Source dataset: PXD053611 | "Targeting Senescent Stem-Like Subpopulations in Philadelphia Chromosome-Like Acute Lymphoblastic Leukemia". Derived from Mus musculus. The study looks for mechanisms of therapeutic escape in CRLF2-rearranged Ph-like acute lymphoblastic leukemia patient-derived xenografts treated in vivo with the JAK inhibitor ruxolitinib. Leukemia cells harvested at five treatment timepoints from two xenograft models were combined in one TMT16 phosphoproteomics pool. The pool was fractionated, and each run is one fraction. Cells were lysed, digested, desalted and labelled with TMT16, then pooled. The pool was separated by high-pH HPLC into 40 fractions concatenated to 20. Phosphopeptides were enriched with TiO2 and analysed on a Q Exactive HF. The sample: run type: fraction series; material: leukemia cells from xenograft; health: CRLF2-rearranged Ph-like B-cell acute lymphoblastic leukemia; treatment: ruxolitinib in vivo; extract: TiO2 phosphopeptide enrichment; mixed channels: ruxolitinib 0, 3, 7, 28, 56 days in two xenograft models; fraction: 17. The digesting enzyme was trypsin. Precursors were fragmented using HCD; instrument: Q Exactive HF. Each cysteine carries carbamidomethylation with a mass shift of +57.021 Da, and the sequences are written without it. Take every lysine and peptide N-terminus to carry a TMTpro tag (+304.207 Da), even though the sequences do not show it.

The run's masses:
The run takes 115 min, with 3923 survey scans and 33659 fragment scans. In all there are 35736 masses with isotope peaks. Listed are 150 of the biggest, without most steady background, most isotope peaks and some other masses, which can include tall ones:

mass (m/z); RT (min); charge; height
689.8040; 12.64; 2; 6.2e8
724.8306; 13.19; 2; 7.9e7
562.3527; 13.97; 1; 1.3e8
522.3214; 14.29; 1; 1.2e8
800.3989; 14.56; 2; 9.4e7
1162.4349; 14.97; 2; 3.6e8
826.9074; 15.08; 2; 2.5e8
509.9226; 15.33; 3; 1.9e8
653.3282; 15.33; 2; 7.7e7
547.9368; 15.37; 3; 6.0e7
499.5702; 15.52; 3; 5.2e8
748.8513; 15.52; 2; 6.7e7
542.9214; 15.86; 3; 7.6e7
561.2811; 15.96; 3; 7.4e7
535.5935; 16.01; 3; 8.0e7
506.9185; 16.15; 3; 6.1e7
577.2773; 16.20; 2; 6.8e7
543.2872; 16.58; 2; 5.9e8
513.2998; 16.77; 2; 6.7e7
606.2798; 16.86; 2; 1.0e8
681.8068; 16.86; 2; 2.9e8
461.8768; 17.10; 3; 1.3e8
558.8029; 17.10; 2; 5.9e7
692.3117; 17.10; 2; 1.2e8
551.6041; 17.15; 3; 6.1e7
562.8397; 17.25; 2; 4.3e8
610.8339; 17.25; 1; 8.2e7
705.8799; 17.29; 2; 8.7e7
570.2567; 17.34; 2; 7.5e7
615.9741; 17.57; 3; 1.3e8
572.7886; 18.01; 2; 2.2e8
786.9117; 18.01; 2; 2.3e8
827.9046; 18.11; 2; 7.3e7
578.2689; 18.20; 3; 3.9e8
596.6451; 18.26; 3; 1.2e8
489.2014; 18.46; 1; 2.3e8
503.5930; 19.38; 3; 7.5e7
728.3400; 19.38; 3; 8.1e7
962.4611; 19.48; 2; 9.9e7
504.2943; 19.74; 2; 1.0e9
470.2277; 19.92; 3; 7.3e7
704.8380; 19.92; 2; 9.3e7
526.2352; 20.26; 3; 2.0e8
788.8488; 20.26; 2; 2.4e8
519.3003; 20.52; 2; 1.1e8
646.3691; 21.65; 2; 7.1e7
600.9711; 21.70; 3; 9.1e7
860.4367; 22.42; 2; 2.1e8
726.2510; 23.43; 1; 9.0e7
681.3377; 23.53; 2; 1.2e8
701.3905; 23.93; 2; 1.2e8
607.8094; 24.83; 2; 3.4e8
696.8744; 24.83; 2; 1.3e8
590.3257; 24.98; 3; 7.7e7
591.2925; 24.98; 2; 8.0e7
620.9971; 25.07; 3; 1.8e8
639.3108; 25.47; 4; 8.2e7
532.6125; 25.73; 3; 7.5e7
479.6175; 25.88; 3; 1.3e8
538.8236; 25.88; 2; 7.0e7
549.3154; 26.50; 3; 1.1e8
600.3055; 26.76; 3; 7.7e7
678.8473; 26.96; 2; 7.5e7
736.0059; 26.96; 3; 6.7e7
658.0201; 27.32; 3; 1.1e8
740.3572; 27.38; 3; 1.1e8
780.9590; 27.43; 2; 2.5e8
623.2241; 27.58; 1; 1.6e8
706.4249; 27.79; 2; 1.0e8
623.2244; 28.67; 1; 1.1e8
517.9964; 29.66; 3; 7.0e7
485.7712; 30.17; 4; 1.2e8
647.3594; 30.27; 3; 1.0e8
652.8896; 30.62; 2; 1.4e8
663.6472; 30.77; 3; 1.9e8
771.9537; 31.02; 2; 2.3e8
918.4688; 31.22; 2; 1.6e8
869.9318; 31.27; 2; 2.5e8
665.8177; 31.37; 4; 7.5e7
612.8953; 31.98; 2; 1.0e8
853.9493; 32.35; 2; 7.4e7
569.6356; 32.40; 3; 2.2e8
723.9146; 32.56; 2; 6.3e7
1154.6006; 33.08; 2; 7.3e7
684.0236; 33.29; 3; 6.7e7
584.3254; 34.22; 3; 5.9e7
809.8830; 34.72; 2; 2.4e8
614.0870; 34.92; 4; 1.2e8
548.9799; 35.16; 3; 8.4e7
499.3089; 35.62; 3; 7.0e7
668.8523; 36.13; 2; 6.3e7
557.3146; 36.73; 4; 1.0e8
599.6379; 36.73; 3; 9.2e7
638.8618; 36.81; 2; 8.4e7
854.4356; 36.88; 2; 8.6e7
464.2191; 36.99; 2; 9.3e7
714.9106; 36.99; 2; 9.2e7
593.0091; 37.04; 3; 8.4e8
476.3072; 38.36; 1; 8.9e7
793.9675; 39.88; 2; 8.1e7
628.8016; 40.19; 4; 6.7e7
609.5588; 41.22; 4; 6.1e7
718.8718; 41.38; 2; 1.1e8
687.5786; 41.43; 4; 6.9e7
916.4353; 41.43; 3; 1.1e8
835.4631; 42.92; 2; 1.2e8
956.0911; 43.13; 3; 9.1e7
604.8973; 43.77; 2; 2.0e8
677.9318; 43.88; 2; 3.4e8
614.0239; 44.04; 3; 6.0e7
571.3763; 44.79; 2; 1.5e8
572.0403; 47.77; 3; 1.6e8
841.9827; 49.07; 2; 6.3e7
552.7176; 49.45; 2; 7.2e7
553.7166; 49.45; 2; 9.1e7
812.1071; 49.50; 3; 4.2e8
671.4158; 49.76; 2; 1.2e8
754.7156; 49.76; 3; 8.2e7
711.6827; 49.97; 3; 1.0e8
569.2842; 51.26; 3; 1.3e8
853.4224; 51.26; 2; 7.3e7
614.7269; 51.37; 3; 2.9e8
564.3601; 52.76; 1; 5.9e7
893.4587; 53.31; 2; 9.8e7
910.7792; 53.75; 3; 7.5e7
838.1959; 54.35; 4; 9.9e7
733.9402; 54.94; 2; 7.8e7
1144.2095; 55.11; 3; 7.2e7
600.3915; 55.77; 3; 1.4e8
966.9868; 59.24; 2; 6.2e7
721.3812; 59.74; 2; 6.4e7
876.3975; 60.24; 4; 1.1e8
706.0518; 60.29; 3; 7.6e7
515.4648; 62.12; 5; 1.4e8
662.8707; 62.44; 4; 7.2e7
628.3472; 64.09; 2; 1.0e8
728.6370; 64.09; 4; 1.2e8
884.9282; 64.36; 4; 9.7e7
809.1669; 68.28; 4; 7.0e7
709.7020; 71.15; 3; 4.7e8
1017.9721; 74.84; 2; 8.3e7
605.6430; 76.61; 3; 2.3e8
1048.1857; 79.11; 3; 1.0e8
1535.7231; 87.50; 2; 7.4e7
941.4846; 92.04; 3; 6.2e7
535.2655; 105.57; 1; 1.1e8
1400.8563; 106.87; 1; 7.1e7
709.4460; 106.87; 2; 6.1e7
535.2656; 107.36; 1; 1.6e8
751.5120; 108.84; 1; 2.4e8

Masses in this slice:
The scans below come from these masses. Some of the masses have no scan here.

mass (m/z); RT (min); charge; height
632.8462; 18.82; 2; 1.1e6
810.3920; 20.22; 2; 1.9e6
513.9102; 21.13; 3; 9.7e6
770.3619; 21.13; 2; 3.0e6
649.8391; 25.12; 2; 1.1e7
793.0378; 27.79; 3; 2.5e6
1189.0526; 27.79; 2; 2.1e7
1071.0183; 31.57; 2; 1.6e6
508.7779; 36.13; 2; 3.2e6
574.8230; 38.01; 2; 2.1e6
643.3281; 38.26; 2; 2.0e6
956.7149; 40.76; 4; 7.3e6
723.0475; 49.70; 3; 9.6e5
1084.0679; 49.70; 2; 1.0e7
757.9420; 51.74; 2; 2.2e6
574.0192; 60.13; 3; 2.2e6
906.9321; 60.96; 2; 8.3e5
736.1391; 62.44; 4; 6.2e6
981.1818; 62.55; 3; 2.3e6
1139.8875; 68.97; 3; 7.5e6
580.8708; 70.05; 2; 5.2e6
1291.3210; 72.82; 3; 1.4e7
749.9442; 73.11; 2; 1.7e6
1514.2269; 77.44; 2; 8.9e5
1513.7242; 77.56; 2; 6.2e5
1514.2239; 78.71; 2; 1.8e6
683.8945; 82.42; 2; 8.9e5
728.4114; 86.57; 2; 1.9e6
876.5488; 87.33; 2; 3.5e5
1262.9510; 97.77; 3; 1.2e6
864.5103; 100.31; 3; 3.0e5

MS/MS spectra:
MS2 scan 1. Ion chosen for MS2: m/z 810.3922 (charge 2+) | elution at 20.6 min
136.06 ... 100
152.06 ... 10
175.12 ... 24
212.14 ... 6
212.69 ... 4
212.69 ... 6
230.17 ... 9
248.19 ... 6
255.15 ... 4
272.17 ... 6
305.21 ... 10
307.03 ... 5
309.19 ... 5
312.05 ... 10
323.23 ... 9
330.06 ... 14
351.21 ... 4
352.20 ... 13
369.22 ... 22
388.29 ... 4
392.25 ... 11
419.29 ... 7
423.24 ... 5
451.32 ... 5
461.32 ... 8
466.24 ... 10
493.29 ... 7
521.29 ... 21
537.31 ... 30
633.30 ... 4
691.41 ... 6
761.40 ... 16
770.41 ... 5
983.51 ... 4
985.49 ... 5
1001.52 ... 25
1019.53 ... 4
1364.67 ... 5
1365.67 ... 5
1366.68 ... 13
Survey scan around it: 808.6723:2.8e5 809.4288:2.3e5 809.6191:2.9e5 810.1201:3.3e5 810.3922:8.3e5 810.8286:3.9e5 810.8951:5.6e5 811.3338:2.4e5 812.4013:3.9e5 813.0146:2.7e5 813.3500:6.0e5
Annotation:
y1+ 175.12
y2+ 272.17
y3+ 369.22
y5+ 537.31
b1+ 392.25
b2+ 521.29
y2-NH3+ 255.15
y3-H2O+ 351.21
y3-NH3+ 352.20
y4-NH3+ 423.24
y11-H3PO4+ 1001.52
b8-H3PO4+ 985.49
a2+ 493.29
precursor-H3PO4++ 761.40
intact tag 305.21
Candidates: {"SEPPGSGS(+79.97)PAPPR": "good, 85%", "SEPPGS(+79.97)GSPAPPR": "speculative, 10%"}
Same sequence; the site is what is uncertain.

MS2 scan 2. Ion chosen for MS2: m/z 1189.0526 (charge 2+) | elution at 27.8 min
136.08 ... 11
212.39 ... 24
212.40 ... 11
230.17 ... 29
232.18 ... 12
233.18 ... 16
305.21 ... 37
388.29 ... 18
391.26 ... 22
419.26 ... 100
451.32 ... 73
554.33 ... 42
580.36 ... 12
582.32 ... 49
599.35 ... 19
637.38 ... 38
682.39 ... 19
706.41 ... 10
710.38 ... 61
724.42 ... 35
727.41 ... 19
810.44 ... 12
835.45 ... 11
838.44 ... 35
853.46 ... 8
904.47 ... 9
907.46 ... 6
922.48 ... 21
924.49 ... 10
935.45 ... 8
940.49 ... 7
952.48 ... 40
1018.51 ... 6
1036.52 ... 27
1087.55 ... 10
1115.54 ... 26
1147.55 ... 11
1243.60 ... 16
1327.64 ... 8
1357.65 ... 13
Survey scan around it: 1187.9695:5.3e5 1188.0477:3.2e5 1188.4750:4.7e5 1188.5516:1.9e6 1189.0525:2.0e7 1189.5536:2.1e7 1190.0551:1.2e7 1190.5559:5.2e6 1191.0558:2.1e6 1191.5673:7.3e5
Annotation:
y1+ 451.32
y2+ 580.36
y3+ 637.38
y4+ 724.42
y5+ 853.46
b1+ 419.26
b2+ 582.32
b3+ 710.38
b4+ 838.44
b5+ 952.48
b6+ 1115.54
b7+ 1243.60
b8+ 1357.65
y4-H2O+ 706.41
y5-H2O+ 835.45
y6-H3PO4+ 922.48
y7-H3PO4+ 1036.52
y9-H3PO4+ 1327.64
b5-NH3+ 935.45
a1+ 391.26
a2+ 554.33
a3+ 682.39
a4+ 810.44
a5+ 924.49
a6+ 1087.55
Imm-Y 136.08
intact tag 305.21
Candidates: {"NYQQNYQNS(+79.97)ESGEK": "firm, 98%"}

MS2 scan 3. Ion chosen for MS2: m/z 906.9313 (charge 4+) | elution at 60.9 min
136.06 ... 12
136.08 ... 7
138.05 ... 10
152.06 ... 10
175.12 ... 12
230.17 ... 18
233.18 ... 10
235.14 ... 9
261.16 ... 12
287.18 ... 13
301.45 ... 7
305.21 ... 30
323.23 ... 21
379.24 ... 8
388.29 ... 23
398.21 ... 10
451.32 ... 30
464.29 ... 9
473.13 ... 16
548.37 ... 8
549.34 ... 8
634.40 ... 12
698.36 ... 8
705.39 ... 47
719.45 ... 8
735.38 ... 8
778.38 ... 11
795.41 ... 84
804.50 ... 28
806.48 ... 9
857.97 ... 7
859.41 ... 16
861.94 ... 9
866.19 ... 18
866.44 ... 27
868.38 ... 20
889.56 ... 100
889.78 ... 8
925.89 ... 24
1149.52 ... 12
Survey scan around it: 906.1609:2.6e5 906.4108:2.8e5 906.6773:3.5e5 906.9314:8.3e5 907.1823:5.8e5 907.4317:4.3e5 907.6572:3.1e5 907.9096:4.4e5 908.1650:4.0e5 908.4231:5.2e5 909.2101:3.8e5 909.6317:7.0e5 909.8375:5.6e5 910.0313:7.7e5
Annotation:
y1+ 175.12
y7+ 859.41
b3+ 705.39
y6-CH4SO+ 698.36
y7-CH4SO+ 795.41
b7-H3PO4+ 1149.52
b12-H3PO4++ 868.38
b13-H3PO4++ 925.89
intact tag 305.21
Candidates: {"REDS(+79.97)MEDRGEEDDSLAIKPPQQM(+15.99)SR with an M+1 precursor": "fair, 75%", "none of these": "speculative, 25%"}

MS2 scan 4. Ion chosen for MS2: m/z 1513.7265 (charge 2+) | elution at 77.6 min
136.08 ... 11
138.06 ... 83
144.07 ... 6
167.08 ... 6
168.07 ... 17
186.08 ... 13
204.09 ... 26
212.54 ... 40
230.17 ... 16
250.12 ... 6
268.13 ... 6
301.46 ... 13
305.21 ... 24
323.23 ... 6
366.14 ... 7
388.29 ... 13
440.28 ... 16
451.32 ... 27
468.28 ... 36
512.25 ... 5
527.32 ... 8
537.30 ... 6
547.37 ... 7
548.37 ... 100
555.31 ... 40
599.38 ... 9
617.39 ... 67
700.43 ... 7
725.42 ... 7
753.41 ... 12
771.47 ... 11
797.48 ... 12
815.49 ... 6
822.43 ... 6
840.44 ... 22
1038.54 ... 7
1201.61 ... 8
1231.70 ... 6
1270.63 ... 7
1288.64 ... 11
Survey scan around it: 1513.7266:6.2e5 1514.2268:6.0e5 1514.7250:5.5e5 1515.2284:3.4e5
Annotation:
y1+ 451.32
y2+ 548.37
b1+ 468.28
b2+ 555.31
b4+ 753.41
b5+ 840.44
b7+ 1038.54
b8+ 1201.61
b9+ 1288.64
y3-H3PO4+ 617.39
y5-H3PO4+ 815.49
b2-H2O+ 537.30
b5-H2O+ 822.43
b9-H2O+ 1270.63
a1+ 440.28
a2+ 527.32
a4+ 725.42
Imm-Y 136.08
intact tag 305.21
Candidates: {"YSPTSPTYSPTS(+79.97)PVYTPTS(+79.97)PK": "speculative, 35%", "YSPTSPTYSPTSPVYT(+79.97)PTS(+79.97)PK": "speculative, 35%", "YSPTSPTYSPT(+79.97)SPVYTPTS(+79.97)PK": "speculative, 15%", "YSPTSPTYSPTSPVY(+79.97)TPTS(+79.97)PK": "speculative, 5%"}
Same sequence; the site is what is uncertain.

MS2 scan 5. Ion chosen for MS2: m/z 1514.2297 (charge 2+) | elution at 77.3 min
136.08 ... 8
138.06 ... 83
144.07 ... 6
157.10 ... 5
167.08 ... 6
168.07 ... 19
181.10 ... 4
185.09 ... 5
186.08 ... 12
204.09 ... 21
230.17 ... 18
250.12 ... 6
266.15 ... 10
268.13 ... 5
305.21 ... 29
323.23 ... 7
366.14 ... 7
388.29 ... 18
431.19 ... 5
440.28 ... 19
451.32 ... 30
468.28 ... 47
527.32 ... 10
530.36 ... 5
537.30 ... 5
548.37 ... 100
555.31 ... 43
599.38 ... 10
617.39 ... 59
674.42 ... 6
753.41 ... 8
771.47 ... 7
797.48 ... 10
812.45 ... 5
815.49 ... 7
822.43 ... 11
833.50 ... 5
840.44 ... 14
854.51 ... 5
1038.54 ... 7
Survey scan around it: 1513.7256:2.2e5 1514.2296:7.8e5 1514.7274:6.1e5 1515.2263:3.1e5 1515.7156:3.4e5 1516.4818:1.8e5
Annotation:
y1+ 451.32
y2+ 548.37
b1+ 468.28
b2+ 555.31
b4+ 753.41
b5+ 840.44
b7+ 1038.54
y2-H2O+ 530.36
y3-H3PO4+ 617.39
y5-H3PO4+ 815.49
b2-H2O+ 537.30
b5-H2O+ 822.43
a1+ 440.28
a2+ 527.32
a5+ 812.45
internal-SP-CO 157.10
internal-SP-H2O 167.08
internal-SP 185.09
Imm-Y 136.08
intact tag 305.21
Candidates: {"YSPTSPTYS(+79.97)PTSPVYTPTS(+79.97)PK with an M+1 precursor": "speculative, 30%", "YSPTSPTYSPTS(+79.97)PVYTPTS(+79.97)PK with an M+1 precursor": "speculative, 20%", "YSPTSPTYSPTSPVYT(+79.97)PTS(+79.97)PK with an M+1 precursor": "speculative, 15%", "none of these": "speculative, 35%"}
Same sequence; the site is what is uncertain.

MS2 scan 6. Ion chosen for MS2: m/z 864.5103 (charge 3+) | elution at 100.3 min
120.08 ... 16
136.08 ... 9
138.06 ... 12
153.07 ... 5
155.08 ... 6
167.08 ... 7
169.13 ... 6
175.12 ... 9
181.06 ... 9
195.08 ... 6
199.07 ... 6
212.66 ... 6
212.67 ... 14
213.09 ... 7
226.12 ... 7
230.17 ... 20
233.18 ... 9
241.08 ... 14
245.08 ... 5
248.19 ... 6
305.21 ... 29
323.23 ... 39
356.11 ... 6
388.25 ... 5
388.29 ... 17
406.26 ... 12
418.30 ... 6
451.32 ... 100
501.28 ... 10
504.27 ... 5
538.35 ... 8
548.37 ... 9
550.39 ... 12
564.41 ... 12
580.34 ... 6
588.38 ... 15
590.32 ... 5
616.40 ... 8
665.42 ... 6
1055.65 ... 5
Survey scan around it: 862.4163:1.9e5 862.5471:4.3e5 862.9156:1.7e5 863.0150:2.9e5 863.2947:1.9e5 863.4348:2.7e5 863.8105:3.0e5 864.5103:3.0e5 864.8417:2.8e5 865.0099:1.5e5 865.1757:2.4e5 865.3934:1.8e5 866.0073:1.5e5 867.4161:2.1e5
Annotation:
y1+ 451.32
y2+ 588.38
y7+ 1055.65
b1+ 406.26
b3+ 616.40
Imm-F 120.08
intact tag 305.21
Candidates: {"TPLSTGGTLAFVSPSLAVHK": "fair, 80%", "none of these": "speculative, 20%"}

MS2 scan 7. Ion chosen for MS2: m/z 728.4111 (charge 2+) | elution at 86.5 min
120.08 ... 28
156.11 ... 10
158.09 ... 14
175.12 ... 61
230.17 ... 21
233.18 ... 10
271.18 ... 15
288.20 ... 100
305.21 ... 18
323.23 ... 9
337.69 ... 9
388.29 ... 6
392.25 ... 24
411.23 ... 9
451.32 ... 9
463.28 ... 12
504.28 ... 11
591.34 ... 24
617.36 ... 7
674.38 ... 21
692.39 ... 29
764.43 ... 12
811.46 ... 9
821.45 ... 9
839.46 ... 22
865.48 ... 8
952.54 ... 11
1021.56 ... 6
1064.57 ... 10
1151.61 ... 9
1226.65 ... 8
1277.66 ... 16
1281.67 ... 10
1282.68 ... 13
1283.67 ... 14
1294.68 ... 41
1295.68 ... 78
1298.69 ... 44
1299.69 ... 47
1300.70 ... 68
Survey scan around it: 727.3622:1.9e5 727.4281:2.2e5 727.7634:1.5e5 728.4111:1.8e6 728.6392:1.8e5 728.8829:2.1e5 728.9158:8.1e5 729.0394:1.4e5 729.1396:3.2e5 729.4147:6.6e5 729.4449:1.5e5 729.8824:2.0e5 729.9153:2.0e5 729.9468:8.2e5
Annotation:
y1+ 175.12
y2+ 288.20
y4+ 504.28
y5+ 617.36
y6+ 764.43
y7+ 865.48
y9+ 1064.57
b1+ 392.25
b2+ 463.28
b3+ 591.34
b4+ 692.39
b5+ 839.46
b6+ 952.54
y1-NH3+ 158.09
y2-NH3+ 271.18
b4-H2O+ 674.38
b5-H2O+ 821.45
b7-H2O+ 1021.56
a5+ 811.46
Imm-F 120.08
intact tag 305.21
Candidates: {"SAQTFLSEIR": "firm, 99%"}

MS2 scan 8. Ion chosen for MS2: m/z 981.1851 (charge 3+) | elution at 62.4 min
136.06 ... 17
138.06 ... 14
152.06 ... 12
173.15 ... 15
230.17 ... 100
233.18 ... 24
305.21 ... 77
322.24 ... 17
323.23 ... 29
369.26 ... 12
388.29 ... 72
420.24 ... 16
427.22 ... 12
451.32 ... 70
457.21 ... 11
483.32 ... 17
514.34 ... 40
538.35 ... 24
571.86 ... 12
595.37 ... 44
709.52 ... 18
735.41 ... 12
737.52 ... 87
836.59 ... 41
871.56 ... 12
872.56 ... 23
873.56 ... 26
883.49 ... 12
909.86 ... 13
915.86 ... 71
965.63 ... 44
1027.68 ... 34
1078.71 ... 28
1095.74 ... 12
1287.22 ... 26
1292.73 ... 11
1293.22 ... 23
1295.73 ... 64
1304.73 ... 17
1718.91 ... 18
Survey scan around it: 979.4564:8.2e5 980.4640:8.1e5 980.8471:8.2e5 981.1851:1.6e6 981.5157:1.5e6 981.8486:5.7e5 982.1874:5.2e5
Annotation:
y1+ 451.32
y2+ 538.35
y3+ 595.37
y4+ 1027.68
y4++ 514.34
y5++ 571.86
b1+ 737.52
b1++ 369.26
b2+ 836.59
b3+ 965.63
b3++ 483.32
b4+ 1078.71
y8-H3PO4++ 735.41
a1+ 709.52
intact tag 305.21
Candidates: {"KVELS(+79.97)ES(+79.97)EEDKGSK": "firm, 99%"}

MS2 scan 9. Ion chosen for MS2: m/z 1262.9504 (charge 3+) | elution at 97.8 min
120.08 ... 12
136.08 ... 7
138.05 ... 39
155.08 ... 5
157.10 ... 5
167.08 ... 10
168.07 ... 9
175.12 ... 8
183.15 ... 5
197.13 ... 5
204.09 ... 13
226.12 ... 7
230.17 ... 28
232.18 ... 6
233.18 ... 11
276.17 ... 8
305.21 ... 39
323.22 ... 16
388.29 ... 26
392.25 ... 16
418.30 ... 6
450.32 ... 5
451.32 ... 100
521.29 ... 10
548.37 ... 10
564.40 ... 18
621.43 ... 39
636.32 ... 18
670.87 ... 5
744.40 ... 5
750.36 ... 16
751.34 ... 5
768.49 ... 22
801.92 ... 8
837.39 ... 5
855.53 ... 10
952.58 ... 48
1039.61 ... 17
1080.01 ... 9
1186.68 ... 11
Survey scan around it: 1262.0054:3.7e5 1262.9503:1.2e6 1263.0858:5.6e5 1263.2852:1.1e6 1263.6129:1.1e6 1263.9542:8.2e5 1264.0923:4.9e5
Annotation:
y1+ 451.32
y2+ 564.40
y3+ 621.43
y4+ 768.49
y5+ 855.53
y6+ 952.58
b1+ 392.25
b2+ 521.29
b3+ 636.32
b4+ 751.34
Imm-F 120.08
intact tag 305.21
Candidates: {"SEDDS(+79.97)AKFDSNEEDTASVFAPSFGLK with an M+1 precursor": "tentative, 50%", "SEDDSAKFDS(+79.97)NEEDTASVFAPSFGLK with an M+1 precursor": "speculative, 15%", "SEDDSAKFDSNEEDTAS(+79.97)VFAPSFGLK with an M+1 precursor": "speculative, 15%", "SEDDSAKFDSNEEDT(+79.97)ASVFAPSFGLK with an M+1 precursor": "speculative, 10%"}
Same sequence; the site is what is uncertain.

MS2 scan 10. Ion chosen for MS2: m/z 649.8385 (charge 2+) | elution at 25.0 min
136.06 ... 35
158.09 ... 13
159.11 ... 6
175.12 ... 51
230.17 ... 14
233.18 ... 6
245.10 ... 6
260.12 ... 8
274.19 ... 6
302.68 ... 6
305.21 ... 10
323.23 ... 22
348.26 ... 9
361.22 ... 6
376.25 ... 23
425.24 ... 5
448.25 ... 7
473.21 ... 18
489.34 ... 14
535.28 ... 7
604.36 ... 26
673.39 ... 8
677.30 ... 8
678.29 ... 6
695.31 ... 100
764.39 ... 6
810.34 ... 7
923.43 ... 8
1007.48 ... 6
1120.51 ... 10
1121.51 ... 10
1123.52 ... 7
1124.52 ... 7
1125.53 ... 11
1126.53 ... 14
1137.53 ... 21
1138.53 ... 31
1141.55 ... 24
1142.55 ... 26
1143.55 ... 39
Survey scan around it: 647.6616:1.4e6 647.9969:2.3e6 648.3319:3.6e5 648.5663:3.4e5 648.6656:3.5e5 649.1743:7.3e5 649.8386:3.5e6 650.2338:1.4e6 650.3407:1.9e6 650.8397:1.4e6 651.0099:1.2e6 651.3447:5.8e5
Annotation:
y1+ 175.12
y2+ 274.19
y3+ 361.22
y4+ 448.25
y5+ 535.28
y6+ 695.31
y7+ 810.34
y8+ 923.43
b1+ 376.25
b2+ 489.34
b3+ 604.36
b4+ 764.39
y1-NH3+ 158.09
y6-H2O+ 677.30
y6-NH3+ 678.29
b7-H2O+ 1007.48
a1+ 348.26
intact tag 305.21
Candidates: {"ALDCSSSVR": "firm, 99%"}

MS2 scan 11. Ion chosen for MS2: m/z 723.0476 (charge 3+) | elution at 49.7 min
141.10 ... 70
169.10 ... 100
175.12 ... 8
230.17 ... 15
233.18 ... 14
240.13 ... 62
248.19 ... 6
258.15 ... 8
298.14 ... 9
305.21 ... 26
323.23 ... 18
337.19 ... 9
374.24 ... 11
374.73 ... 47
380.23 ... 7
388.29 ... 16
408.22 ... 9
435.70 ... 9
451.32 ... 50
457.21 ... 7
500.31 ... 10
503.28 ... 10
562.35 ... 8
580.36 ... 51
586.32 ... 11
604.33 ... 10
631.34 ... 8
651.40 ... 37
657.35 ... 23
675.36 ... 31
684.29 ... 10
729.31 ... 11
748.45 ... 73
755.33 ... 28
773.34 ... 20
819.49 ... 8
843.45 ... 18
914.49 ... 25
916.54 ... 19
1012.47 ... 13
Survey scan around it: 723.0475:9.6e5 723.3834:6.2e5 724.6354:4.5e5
Annotation:
y1+ 451.32
y2+ 580.36
y3+ 651.40
y4+ 748.45
y4++ 374.73
y5+ 819.49
y6+ 916.54
b4+ 773.34
b7+ 1012.47
y2-H2O+ 562.35
b2-H3PO4+ 503.28
b3-H3PO4+ 604.33
b3-H2O+ 684.29
b4-H3PO4+ 675.36
b4-H2O+ 755.33
b6-H3PO4+ 843.45
b7-H3PO4+ 914.49
internal-AP-CO 141.10
internal-AP 169.10
internal-APA 240.13
internal-PAE 298.14
internal-PAAP 337.19
internal-PAAPA 408.22
intact tag 305.21
Candidates: {"S(+79.97)ETAPAAPAAPAPAEK": "firm, 98%"}

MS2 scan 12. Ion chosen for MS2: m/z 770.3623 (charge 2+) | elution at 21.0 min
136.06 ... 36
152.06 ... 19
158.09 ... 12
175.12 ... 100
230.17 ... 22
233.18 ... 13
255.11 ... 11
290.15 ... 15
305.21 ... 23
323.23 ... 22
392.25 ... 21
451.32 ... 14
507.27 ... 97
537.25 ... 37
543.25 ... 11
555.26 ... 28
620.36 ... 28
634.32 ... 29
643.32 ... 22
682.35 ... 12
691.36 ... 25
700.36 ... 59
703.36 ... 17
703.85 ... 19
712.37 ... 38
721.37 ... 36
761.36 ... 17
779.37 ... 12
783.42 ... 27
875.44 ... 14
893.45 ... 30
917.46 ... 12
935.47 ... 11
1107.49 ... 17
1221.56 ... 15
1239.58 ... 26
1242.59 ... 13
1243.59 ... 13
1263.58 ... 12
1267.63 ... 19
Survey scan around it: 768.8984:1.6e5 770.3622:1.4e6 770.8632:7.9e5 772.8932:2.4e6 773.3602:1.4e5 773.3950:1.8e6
Annotation:
y1+ 175.12
y2+ 290.15
b1+ 392.25
b2+ 507.27
b3+ 620.36
b4+ 783.42
y1-NH3+ 158.09
y8-H3PO4+ 935.47
b9-H3PO4+ 1267.63
b9-H3PO4++ 634.32
precursor-H3PO4++ 721.37
precursor-H2O++ 761.36
intact tag 305.21
Candidates: {"SDLYSS(+79.97)GRDR": "tentative, 60%", "SDLYS(+79.97)SGRDR": "speculative, 35%"}
Same sequence; the site is what is uncertain.

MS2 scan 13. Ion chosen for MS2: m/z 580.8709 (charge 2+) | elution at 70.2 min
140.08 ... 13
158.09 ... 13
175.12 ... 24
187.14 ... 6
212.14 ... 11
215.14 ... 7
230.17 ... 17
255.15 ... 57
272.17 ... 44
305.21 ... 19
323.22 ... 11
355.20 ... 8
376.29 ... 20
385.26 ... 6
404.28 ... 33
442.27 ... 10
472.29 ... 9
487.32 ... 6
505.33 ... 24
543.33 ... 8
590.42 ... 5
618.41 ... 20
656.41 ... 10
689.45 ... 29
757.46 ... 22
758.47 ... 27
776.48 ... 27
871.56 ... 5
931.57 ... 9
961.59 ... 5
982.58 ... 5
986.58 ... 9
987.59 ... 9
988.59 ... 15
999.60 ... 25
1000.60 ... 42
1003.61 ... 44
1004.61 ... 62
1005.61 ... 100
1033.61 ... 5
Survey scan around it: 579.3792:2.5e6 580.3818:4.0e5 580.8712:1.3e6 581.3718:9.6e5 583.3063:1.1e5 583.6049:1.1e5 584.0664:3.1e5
Annotation:
y1+ 175.12
y2+ 272.17
y3+ 385.26
y4+ 472.29
y5+ 543.33
y6+ 656.41
y7+ 757.46
b1+ 404.28
b2+ 505.33
b3+ 618.41
b4+ 689.45
b5+ 776.48
y1-NH3+ 158.09
y2-NH3+ 255.15
b2-H2O+ 487.32
b5-H2O+ 758.47
b6-H2O+ 871.56
a1+ 376.29
a3+ 590.42
internal-TI-CO 187.14
internal-TI 215.14
intact tag 305.21
Candidates: {"VTIASLPR": "firm, 99%"}

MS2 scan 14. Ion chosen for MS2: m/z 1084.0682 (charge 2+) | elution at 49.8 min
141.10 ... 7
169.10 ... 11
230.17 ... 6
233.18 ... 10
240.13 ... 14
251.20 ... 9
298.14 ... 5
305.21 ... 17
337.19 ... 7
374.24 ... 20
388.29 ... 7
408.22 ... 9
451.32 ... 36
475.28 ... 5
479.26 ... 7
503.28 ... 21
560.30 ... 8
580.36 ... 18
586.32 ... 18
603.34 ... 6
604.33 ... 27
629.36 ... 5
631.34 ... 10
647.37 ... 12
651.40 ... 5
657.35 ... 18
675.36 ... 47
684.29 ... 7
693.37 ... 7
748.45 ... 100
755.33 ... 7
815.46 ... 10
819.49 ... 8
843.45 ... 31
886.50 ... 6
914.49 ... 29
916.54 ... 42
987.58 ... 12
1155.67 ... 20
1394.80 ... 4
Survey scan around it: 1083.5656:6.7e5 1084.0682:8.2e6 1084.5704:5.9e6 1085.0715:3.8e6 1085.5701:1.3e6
Same neutral mass as scan 11, at another charge and at about the same time. Recurring here: that scan's y1+, y2+, y3+, y4+, y5+ and y6+.
Annotation:
y1+ 451.32
y2+ 580.36
y3+ 651.40
y4+ 748.45
y5+ 819.49
y6+ 916.54
y7+ 987.58
y9+ 1155.67
y12+ 1394.80
b2-H3PO4+ 503.28
b3-H3PO4+ 604.33
b3-H2O+ 684.29
b4-H3PO4+ 675.36
b4-H2O+ 755.33
b6-H3PO4+ 843.45
b7-H3PO4+ 914.49
internal-AP-CO 141.10
internal-AP 169.10
internal-APA 240.13
internal-PAE 298.14
internal-PAAP 337.19
internal-PAAPA 408.22
internal-PAAPAA 479.26
intact tag 305.21
Candidates: {"S(+79.97)ETAPAAPAAPAPAEK": "firm, 99%"}

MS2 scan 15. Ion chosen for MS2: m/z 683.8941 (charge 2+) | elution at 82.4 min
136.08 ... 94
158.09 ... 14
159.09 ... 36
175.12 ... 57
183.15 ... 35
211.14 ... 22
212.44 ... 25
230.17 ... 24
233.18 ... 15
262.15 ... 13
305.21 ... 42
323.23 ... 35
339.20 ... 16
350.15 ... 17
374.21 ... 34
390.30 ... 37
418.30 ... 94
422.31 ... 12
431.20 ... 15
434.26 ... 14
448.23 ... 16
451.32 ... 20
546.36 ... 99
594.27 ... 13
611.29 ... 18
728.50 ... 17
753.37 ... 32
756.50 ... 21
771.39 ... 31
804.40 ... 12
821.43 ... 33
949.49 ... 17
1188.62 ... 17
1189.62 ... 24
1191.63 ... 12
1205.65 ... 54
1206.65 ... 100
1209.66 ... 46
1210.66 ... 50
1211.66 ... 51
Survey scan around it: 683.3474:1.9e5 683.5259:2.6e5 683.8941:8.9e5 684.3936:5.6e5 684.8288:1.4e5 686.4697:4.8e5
Annotation:
y1+ 175.12
y2+ 262.15
y3+ 448.23
y4+ 611.29
y6+ 821.43
y7+ 949.49
b1+ 418.30
b2+ 546.36
b4+ 756.50
y1-NH3+ 158.09
y3-NH3+ 431.20
y4-NH3+ 594.27
y6-NH3+ 804.40
a1+ 390.30
a4+ 728.50
internal-PI-CO 183.15
internal-PI 211.14
internal-QPI 339.20
internal-YW 350.15
internal-PIY 374.21
Imm-Y 136.08
Imm-W 159.09
intact tag 305.21
Candidates: {"LQPIYWSR": "firm, 99%"}

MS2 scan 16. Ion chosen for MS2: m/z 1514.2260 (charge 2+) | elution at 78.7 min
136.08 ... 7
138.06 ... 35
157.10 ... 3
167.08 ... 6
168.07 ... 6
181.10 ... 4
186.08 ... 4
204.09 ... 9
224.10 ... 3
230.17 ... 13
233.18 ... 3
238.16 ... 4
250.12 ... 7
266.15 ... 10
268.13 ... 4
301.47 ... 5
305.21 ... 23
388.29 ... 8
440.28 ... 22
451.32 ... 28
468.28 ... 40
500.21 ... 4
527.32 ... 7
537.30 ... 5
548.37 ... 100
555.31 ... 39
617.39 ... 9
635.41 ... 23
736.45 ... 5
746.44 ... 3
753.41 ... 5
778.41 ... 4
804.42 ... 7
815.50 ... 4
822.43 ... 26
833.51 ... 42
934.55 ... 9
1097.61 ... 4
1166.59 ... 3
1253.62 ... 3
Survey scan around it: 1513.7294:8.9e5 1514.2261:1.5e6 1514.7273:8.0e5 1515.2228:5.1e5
Annotation:
y1+ 451.32
y2+ 548.37
y3+ 635.41
y4+ 736.45
y5+ 833.51
y6+ 934.55
y7+ 1097.61
b1+ 468.28
b2+ 555.31
b4+ 753.41
y3-H2O+ 617.39
y5-H2O+ 815.50
b2-H2O+ 537.30
b5-H3PO4+ 822.43
a1+ 440.28
a2+ 527.32
Imm-Y 136.08
intact tag 305.21
Candidates: {"YSPTS(+79.97)PTYSPTS(+79.97)PVYTPTSPK with an M+1 precursor": "tentative, 45%", "YSPTS(+79.97)PTYS(+79.97)PTSPVYTPTSPK with an M+1 precursor": "speculative, 20%", "YSPTS(+79.97)PTYSPT(+79.97)SPVYTPTSPK with an M+1 precursor": "speculative, 10%", "YSPTSPTYS(+79.97)PTS(+79.97)PVYTPTSPK with an M+1 precursor": "speculative, 5%", "none of these": "speculative, 20%"}
Same sequence; the site is what is uncertain.

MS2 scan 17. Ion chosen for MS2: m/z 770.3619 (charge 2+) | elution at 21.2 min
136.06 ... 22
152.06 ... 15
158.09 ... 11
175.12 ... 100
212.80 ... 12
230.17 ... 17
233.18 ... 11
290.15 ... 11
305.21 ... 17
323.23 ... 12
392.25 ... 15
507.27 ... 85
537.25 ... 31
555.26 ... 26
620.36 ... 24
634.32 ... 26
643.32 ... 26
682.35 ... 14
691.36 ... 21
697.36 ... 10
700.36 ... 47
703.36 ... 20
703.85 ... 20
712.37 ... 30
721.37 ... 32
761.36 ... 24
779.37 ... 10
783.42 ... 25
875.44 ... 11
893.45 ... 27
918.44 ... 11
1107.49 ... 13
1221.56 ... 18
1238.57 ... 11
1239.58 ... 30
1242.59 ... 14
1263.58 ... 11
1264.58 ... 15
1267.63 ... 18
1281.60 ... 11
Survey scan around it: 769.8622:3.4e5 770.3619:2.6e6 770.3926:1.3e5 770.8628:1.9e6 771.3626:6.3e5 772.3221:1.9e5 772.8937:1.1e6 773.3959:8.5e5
Annotation:
y1+ 175.12
y2+ 290.15
b1+ 392.25
b2+ 507.27
b3+ 620.36
b4+ 783.42
y1-NH3+ 158.09
b9-H3PO4+ 1267.63
b9-H3PO4++ 634.32
precursor-H3PO4++ 721.37
precursor-H2O++ 761.36
intact tag 305.21
Candidates: {"SDLYSS(+79.97)GRDR": "tentative, 60%", "SDLYS(+79.97)SGRDR": "speculative, 35%"}
Same sequence; the site is what is uncertain.

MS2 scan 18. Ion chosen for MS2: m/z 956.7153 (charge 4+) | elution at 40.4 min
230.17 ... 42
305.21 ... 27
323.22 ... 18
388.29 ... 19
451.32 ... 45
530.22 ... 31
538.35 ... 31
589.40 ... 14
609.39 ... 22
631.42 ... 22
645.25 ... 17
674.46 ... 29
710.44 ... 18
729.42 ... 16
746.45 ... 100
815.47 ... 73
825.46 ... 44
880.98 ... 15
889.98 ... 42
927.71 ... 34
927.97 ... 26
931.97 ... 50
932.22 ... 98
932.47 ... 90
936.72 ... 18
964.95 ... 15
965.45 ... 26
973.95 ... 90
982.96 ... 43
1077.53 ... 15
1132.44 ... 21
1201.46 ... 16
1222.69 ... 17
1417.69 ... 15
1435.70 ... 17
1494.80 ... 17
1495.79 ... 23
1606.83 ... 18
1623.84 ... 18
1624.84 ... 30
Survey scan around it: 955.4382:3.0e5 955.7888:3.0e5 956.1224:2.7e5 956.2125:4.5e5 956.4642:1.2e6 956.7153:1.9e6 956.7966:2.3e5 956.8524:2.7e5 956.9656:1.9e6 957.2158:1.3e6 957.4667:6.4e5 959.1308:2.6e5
Annotation:
y1+ 451.32
y2+ 538.35
y3+ 609.39
y4+ 710.44
y9+ 1222.69
y13++ 825.46
y14++ 889.98
b3+ 631.42
b4+ 746.45
y14-H2O++ 880.98
b4-NH3+ 729.42
b5-H3PO4+ 815.47
b11-H3PO4+ 1417.69
b15-H3PO4++ 973.95
precursor-H3PO4++++ 931.97
internal-EDRE 530.22
intact tag 305.21
precursor-H3PO4++++ isotope 932.22
precursor-H3PO4++++ 2nd isotope 932.47
Candidates: {"GLRDS(+79.97)PSSSEDREEDEPSSRPVTSQTASK with an M+1 precursor": "tentative, 55%", "GLRDSPSSSEDREEDEPS(+79.97)SRPVTSQTASK with an M+1 precursor": "speculative, 5%", "GLRDSPSSSEDREEDEPSS(+79.97)RPVTSQTASK with an M+1 precursor": "speculative, 5%", "GLRDSPSS(+79.97)SEDREEDEPSSRPVTSQTASK with an M+1 precursor": "speculative, 5%", "none of these": "speculative, 30%"}
Same sequence; the site is what is uncertain.

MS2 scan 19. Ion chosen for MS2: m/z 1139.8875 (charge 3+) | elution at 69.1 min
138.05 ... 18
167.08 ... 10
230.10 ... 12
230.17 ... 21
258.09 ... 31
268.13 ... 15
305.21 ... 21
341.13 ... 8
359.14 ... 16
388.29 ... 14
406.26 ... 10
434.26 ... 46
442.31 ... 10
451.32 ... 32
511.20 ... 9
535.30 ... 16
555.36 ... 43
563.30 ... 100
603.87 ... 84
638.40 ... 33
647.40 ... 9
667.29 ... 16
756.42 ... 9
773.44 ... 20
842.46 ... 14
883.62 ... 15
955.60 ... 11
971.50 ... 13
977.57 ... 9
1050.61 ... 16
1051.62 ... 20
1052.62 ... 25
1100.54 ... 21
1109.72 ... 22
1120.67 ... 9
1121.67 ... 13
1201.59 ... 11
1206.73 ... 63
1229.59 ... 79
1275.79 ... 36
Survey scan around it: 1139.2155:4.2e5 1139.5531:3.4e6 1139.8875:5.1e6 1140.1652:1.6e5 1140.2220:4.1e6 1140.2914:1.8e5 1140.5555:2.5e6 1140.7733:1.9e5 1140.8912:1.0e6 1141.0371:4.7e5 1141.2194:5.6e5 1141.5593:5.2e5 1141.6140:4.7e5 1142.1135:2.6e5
Annotation:
y1+ 451.32
y2+ 883.62
y2++ 442.31
y4+ 1109.72
y4++ 555.36
b1+ 434.26
b2+ 563.30
b4+ 773.44
y6-H3PO4+ 1275.79
y6-H3PO4++ 638.40
b5-H3PO4+ 842.46
b6-H3PO4+ 971.50
b7-H3PO4+ 1100.54
b8-H3PO4+ 1229.59
a1+ 406.26
a2+ 535.30
internal-PC-CO 230.10
internal-PC 258.09
internal-PCT-H2O 341.13
internal-PCT 359.14
intact tag 305.21
Candidates: {"EEPLS(+79.97)EEEPCTSTAVPS(+79.97)PEKK with an M+1 precursor": "good, 95%"}

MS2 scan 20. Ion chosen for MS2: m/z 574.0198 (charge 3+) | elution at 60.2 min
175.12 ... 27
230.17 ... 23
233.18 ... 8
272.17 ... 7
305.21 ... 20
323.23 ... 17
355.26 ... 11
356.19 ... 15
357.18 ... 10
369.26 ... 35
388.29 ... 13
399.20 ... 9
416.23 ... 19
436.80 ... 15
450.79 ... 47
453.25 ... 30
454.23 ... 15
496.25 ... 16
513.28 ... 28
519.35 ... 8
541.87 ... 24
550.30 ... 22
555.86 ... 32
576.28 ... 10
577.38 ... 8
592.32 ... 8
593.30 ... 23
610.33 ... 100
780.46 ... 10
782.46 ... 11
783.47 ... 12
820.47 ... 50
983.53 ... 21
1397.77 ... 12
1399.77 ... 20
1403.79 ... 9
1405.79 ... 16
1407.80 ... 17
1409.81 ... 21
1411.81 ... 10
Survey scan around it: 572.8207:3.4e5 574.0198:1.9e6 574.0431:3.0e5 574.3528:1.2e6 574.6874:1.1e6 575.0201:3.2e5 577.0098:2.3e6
Annotation:
y1+ 175.12
y4+ 416.23
y5+ 513.28
y6+ 610.33
y8+ 820.47
y9+ 983.53
b1++ 369.26
b2++ 450.79
b4++ 555.86
y4-NH3+ 399.20
y5-NH3+ 496.25
y6-H2O+ 592.32
y6-NH3+ 593.30
intact tag 305.21
Candidates: {"KYPLPPPSGR": "firm, 99%"}

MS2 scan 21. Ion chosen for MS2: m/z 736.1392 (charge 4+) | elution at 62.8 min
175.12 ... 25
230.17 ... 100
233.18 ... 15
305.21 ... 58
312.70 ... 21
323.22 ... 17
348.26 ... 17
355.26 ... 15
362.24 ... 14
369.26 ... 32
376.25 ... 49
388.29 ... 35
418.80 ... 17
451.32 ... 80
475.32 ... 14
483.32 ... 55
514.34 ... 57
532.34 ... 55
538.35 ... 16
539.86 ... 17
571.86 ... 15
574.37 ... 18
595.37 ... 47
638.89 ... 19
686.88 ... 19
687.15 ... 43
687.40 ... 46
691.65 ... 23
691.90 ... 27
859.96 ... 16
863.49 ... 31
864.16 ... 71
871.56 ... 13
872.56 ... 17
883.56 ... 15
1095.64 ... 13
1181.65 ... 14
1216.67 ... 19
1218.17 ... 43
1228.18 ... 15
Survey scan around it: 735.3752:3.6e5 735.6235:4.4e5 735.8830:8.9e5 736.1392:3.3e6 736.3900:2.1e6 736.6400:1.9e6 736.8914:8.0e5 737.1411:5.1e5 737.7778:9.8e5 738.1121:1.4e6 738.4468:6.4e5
Same neutral mass as scan 8, at another charge and at about the same time. The peaks in common include that scan's b1++, b3++, y1+, y2+, y3+, y4++ and y5++.
Annotation:
y1+ 451.32
y2+ 538.35
y3+ 595.37
y4++ 514.34
y5++ 571.86
b1++ 369.26
b2++ 418.80
b3++ 483.32
b4++ 539.86
b5-H3PO4++ 574.37
b6-H3PO4++ 638.89
intact tag 305.21
Candidates: {"KVELS(+79.97)ES(+79.97)EEDKGSK": "firm, 99%"}

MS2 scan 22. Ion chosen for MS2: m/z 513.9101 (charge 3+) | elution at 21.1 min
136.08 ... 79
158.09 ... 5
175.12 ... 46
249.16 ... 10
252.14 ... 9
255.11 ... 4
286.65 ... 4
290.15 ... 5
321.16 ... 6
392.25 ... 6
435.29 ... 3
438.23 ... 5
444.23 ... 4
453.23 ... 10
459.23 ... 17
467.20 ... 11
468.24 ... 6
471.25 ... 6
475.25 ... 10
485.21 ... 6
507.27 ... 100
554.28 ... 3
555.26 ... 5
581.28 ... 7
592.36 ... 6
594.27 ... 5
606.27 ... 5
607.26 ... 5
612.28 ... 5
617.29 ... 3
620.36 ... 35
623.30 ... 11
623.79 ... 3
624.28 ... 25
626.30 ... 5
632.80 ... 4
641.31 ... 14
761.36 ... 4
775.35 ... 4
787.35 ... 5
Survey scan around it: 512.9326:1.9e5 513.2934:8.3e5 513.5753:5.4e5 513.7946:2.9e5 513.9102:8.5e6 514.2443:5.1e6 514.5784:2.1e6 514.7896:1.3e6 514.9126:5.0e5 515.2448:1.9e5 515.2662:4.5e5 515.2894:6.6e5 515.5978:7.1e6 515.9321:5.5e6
Annotation:
y1+ 175.12
y2+ 290.15
y4++ 252.14
b1+ 392.25
b2+ 507.27
b3+ 620.36
y1-NH3+ 158.09
y5-H3PO4++ 286.65
y8-H3PO4++ 468.24
a3+ 592.36
Imm-Y 136.08
Candidates: {"SDLYSS(+79.97)GRDR": "good, 90%", "SDLYS(+79.97)SGRDR": "speculative, 10%"}
Same sequence; the site is what is uncertain.

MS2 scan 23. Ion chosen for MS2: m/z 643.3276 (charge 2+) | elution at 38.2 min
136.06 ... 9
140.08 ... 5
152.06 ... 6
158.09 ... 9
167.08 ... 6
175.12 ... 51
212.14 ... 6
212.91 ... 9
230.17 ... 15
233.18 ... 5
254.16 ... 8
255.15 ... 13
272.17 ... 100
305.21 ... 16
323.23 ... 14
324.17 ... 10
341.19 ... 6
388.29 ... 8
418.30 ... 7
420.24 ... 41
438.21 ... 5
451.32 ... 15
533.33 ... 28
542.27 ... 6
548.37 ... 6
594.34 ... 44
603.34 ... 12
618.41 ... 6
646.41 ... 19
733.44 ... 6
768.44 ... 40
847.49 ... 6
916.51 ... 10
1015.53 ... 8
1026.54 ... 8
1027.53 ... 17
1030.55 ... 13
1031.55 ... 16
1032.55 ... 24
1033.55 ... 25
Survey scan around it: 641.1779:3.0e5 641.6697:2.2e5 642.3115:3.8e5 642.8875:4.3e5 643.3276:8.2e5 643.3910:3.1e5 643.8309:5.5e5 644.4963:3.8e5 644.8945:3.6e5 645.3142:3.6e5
Annotation:
y1+ 175.12
y2+ 272.17
b1+ 420.24
b2+ 533.33
b3+ 646.41
b4+ 733.44
b5+ 847.49
y1-NH3+ 158.09
y2-H2O+ 254.16
y2-NH3+ 255.15
y3-H3PO4+ 341.19
y5-H3PO4+ 542.27
y7-H3PO4+ 768.44
b6-H3PO4+ 916.51
a3+ 618.41
precursor-H3PO4++ 594.34
intact tag 305.21
Candidates: {"DLISNS(+79.97)PR": "firm, 98%"}

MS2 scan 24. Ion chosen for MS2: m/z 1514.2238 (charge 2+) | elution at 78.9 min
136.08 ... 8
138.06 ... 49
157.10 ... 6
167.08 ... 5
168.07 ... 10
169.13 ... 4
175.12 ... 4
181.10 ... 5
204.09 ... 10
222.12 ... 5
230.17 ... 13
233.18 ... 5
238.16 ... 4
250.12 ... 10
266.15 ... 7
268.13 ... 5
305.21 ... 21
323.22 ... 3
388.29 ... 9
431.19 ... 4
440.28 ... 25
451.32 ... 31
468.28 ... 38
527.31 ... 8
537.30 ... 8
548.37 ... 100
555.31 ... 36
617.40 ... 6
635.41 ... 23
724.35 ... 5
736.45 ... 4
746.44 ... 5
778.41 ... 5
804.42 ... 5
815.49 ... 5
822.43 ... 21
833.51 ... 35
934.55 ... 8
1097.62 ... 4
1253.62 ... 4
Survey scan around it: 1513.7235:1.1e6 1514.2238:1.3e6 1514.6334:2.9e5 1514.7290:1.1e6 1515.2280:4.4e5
Annotation:
y1+ 451.32
y2+ 548.37
y3+ 635.41
y4+ 736.45
y5+ 833.51
y6+ 934.55
y7+ 1097.62
b1+ 468.28
b2+ 555.31
y3-H2O+ 617.40
y5-H2O+ 815.49
b2-H2O+ 537.30
b5-H3PO4+ 822.43
a1+ 440.28
a2+ 527.31
Imm-Y 136.08
intact tag 305.21
Candidates: {"YSPTS(+79.97)PTYSPTS(+79.97)PVYTPTSPK with an M+1 precursor": "tentative, 40%", "YSPTS(+79.97)PTYS(+79.97)PTSPVYTPTSPK with an M+1 precursor": "speculative, 15%", "YSPTS(+79.97)PTYSPT(+79.97)SPVYTPTSPK with an M+1 precursor": "speculative, 5%", "YSPTSPTYS(+79.97)PTS(+79.97)PVYTPTSPK with an M+1 precursor": "speculative, 5%", "none of these": "speculative, 35%"}
Same sequence; the site is what is uncertain.

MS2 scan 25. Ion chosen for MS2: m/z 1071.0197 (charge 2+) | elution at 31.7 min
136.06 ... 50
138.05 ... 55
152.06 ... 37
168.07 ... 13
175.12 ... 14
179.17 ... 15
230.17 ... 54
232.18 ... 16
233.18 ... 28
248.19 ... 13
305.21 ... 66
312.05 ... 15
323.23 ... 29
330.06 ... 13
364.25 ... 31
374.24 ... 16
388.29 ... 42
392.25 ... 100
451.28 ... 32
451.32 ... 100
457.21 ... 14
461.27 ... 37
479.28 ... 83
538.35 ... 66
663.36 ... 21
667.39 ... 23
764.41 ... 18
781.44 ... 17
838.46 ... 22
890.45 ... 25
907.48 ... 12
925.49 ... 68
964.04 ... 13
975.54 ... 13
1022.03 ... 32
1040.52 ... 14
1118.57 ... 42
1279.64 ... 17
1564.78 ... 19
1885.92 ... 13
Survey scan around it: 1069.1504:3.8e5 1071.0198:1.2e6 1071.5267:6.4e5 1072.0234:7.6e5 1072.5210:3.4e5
Annotation:
y1+ 451.32
y2+ 538.35
y3+ 667.39
y4+ 781.44
y5+ 838.46
y6+ 925.49
y7+ 1040.52
b1+ 392.25
b2+ 479.28
b4+ 663.36
b5+ 764.41
y6-H2O+ 907.48
y10-H3PO4+ 1279.64
y13-H3PO4+ 1564.78
b2-H2O+ 461.27
b7-H3PO4+ 890.45
b9-H3PO4+ 1118.57
a1+ 364.25
a2+ 451.28
precursor-H3PO4++ 1022.03
intact tag 305.21
Candidates: {"SSPSTGS(+79.97)LDSGNESK": "good, 95%"}

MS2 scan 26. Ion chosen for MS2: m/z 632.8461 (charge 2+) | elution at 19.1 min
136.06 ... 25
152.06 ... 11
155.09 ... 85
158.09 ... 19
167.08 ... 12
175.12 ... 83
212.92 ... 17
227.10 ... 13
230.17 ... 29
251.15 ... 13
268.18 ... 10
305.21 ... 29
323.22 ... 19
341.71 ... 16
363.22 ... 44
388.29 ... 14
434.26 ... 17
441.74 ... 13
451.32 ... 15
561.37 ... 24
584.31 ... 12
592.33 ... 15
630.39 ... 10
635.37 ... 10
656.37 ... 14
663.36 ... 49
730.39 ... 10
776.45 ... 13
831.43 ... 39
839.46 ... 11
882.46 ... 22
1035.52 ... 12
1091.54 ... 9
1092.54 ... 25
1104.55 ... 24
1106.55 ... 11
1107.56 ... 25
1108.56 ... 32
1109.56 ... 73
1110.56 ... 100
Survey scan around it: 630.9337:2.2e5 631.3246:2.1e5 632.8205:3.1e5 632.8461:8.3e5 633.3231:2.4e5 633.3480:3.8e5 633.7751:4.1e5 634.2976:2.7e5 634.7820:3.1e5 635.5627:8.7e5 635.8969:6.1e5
Annotation:
y1+ 175.12
y7+ 730.39
y8+ 831.43
b1+ 434.26
b3+ 592.33
b4+ 663.36
b5+ 776.45
y1-NH3+ 158.09
a4+ 635.37
intact tag 305.21
Candidates: {"ETGAIGQER": "firm, 99%"}

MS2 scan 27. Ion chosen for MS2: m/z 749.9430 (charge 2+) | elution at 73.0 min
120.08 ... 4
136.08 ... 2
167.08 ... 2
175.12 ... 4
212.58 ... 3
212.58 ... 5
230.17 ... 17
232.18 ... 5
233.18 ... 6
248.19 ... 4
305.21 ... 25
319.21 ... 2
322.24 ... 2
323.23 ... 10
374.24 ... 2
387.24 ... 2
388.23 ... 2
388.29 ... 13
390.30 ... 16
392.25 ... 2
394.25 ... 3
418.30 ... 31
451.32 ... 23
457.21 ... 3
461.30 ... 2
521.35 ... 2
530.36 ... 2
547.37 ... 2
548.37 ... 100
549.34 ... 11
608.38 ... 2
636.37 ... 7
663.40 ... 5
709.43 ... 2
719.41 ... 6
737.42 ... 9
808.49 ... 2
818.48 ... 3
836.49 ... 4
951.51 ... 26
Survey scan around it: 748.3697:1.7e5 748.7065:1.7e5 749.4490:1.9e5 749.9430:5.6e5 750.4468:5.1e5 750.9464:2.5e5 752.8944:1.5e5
Annotation:
y1+ 451.32
y2+ 548.37
y3+ 663.40
b1+ 418.30
b2+ 549.34
b3+ 636.37
b4+ 737.42
b5+ 836.49
b6+ 951.51
y2-H2O+ 530.36
b4-H2O+ 719.41
b5-H2O+ 818.48
a1+ 390.30
a2+ 521.35
a3+ 608.38
a4+ 709.43
a5+ 808.49
intact tag 305.21
Candidates: {"LMSTVDPK": "firm, 99%"}

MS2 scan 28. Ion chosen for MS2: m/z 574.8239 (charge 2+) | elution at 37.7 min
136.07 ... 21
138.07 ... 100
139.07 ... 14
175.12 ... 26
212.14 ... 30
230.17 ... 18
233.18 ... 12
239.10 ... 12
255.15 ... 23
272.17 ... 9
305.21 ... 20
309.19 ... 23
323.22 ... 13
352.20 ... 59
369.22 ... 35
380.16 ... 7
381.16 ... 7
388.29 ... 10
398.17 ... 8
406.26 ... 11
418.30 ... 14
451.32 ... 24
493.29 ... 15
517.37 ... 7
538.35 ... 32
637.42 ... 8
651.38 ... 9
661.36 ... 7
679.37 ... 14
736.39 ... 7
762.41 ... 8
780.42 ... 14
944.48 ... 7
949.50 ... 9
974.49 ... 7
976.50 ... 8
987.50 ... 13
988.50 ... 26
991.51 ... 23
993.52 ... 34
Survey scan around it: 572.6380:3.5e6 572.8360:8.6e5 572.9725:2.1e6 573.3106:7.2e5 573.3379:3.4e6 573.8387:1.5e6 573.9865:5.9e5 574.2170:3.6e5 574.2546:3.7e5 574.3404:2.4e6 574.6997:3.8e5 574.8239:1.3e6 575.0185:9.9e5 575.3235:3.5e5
Annotation:
y1+ 175.12
y2+ 272.17
y3+ 369.22
b1+ 406.26
b2+ 493.29
b3+ 679.37
b4+ 780.42
y2-NH3+ 255.15
y3-NH3+ 352.20
b3-H2O+ 661.36
b4-H2O+ 762.41
a3+ 651.38
intact tag 305.21
Candidates: {"TSWTPPR": "firm, 99%"}

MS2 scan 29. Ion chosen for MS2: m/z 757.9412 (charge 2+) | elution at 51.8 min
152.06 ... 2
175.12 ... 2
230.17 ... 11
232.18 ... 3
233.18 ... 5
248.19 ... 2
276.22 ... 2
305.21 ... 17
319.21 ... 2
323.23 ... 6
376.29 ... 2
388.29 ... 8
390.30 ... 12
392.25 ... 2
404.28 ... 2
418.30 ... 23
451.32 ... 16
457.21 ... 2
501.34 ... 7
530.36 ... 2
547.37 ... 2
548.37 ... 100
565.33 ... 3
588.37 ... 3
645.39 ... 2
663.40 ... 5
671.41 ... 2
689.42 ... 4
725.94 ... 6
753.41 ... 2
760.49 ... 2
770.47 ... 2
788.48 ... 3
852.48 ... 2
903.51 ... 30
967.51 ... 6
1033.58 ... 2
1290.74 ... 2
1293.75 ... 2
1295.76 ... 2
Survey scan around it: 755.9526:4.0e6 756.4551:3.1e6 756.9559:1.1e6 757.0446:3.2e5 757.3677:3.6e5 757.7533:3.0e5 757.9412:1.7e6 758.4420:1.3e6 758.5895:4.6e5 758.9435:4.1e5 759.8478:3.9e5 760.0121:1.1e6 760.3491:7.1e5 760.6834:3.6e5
Against scan 27, this peptide measures about 16.00 Da heavier. Recurring here: that scan's b1+, y1+, y2+ and y3+. Shifted by that mass: that scan's b2+ to 565.33, b4+ to 753.41, b5+ to 852.48, b6+ to 967.51.
Annotation:
y1+ 451.32
y2+ 548.37
y3+ 663.40
b1+ 418.30
b2+ 565.33
b4+ 753.41
b5+ 852.48
b6+ 967.51
y2-H2O+ 530.36
y3-H2O+ 645.39
y7-CH4SO+ 1033.58
b2-CH4SO+ 501.34
b3-CH4SO+ 588.37
b4-CH4SO+ 689.42
b5-CH4SO+ 788.48
b6-CH4SO+ 903.51
a1+ 390.30
precursor-CH4SO++ 725.94
intact tag 305.21
Candidates: {"LM(+15.99)STVDPK": "firm, 99%"}

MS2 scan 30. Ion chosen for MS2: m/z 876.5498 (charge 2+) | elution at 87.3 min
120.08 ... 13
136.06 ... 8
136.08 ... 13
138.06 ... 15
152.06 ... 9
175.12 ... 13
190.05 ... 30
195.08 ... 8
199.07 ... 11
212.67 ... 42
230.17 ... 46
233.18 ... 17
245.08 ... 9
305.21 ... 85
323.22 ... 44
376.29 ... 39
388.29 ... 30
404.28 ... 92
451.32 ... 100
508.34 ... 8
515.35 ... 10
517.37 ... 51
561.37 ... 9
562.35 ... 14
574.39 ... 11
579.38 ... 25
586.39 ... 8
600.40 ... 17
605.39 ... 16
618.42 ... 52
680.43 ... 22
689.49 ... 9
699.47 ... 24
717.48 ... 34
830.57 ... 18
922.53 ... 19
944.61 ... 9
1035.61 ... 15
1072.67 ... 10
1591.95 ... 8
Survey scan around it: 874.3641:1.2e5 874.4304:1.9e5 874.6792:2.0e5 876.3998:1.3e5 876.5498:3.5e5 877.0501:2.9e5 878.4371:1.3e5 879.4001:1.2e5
Annotation:
y1+ 451.32
y2+ 579.38
y3+ 680.43
y5+ 922.53
y6+ 1035.61
b1+ 404.28
b2+ 517.37
b3+ 618.42
b4+ 717.48
b5+ 830.57
b6+ 944.61
b7+ 1072.67
y2-H2O+ 561.37
y2-NH3+ 562.35
b3-H2O+ 600.40
b4-H2O+ 699.47
a1+ 376.29
a4+ 689.49
intact tag 305.21
Candidates: {"VLTVINQTQK": "firm, 99%"}

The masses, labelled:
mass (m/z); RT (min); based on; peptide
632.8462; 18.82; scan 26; ETGAIGQER
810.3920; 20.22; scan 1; SEPPGSGS(+79.97)PAPPR (site uncertain)
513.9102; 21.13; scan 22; SDLYSS(+79.97)GRDR (site uncertain)
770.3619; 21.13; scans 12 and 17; SDLYSS(+79.97)GRDR (site uncertain)
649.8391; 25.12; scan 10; ALDCSSSVR
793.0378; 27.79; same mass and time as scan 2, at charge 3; NYQQNYQNS(+79.97)ESGEK
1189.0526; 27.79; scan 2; NYQQNYQNS(+79.97)ESGEK
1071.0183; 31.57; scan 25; SSPSTGS(+79.97)LDSGNESK
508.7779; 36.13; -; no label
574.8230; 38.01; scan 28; TSWTPPR
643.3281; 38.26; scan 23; DLISNS(+79.97)PR
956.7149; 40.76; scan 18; GLRDS(+79.97)PSSSEDREEDEPSSRPVTSQTASK with an M+1 precursor (uncertain)
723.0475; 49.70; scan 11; S(+79.97)ETAPAAPAAPAPAEK
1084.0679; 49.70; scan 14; S(+79.97)ETAPAAPAAPAPAEK
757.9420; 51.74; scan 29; LM(+15.99)STVDPK
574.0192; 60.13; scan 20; KYPLPPPSGR
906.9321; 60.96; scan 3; REDS(+79.97)MEDRGEEDDSLAIKPPQQM(+15.99)SR with an M+1 precursor (uncertain)
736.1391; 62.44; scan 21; KVELS(+79.97)ES(+79.97)EEDKGSK
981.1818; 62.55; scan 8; KVELS(+79.97)ES(+79.97)EEDKGSK
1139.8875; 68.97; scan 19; EEPLS(+79.97)EEEPCTSTAVPS(+79.97)PEKK with an M+1 precursor
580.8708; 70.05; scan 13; VTIASLPR
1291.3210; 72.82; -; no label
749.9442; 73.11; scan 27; LMSTVDPK
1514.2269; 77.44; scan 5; YSPTSPTYS(+79.97)PTSPVYTPTS(+79.97)PK with an M+1 precursor (only a guess)
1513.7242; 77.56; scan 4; YSPTSPTYSPTS(+79.97)PVYTPTS(+79.97)PK (site uncertain)
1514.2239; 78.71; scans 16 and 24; YSPTS(+79.97)PTYSPTS(+79.97)PVYTPTSPK with an M+1 precursor (only a guess)
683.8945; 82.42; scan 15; LQPIYWSR
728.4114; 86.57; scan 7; SAQTFLSEIR
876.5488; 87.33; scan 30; VLTVINQTQK
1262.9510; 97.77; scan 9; SEDDS(+79.97)AKFDSNEEDTASVFAPSFGLK with an M+1 precursor (site uncertain)
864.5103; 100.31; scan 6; TPLSTGGTLAFVSPSLAVHK (uncertain)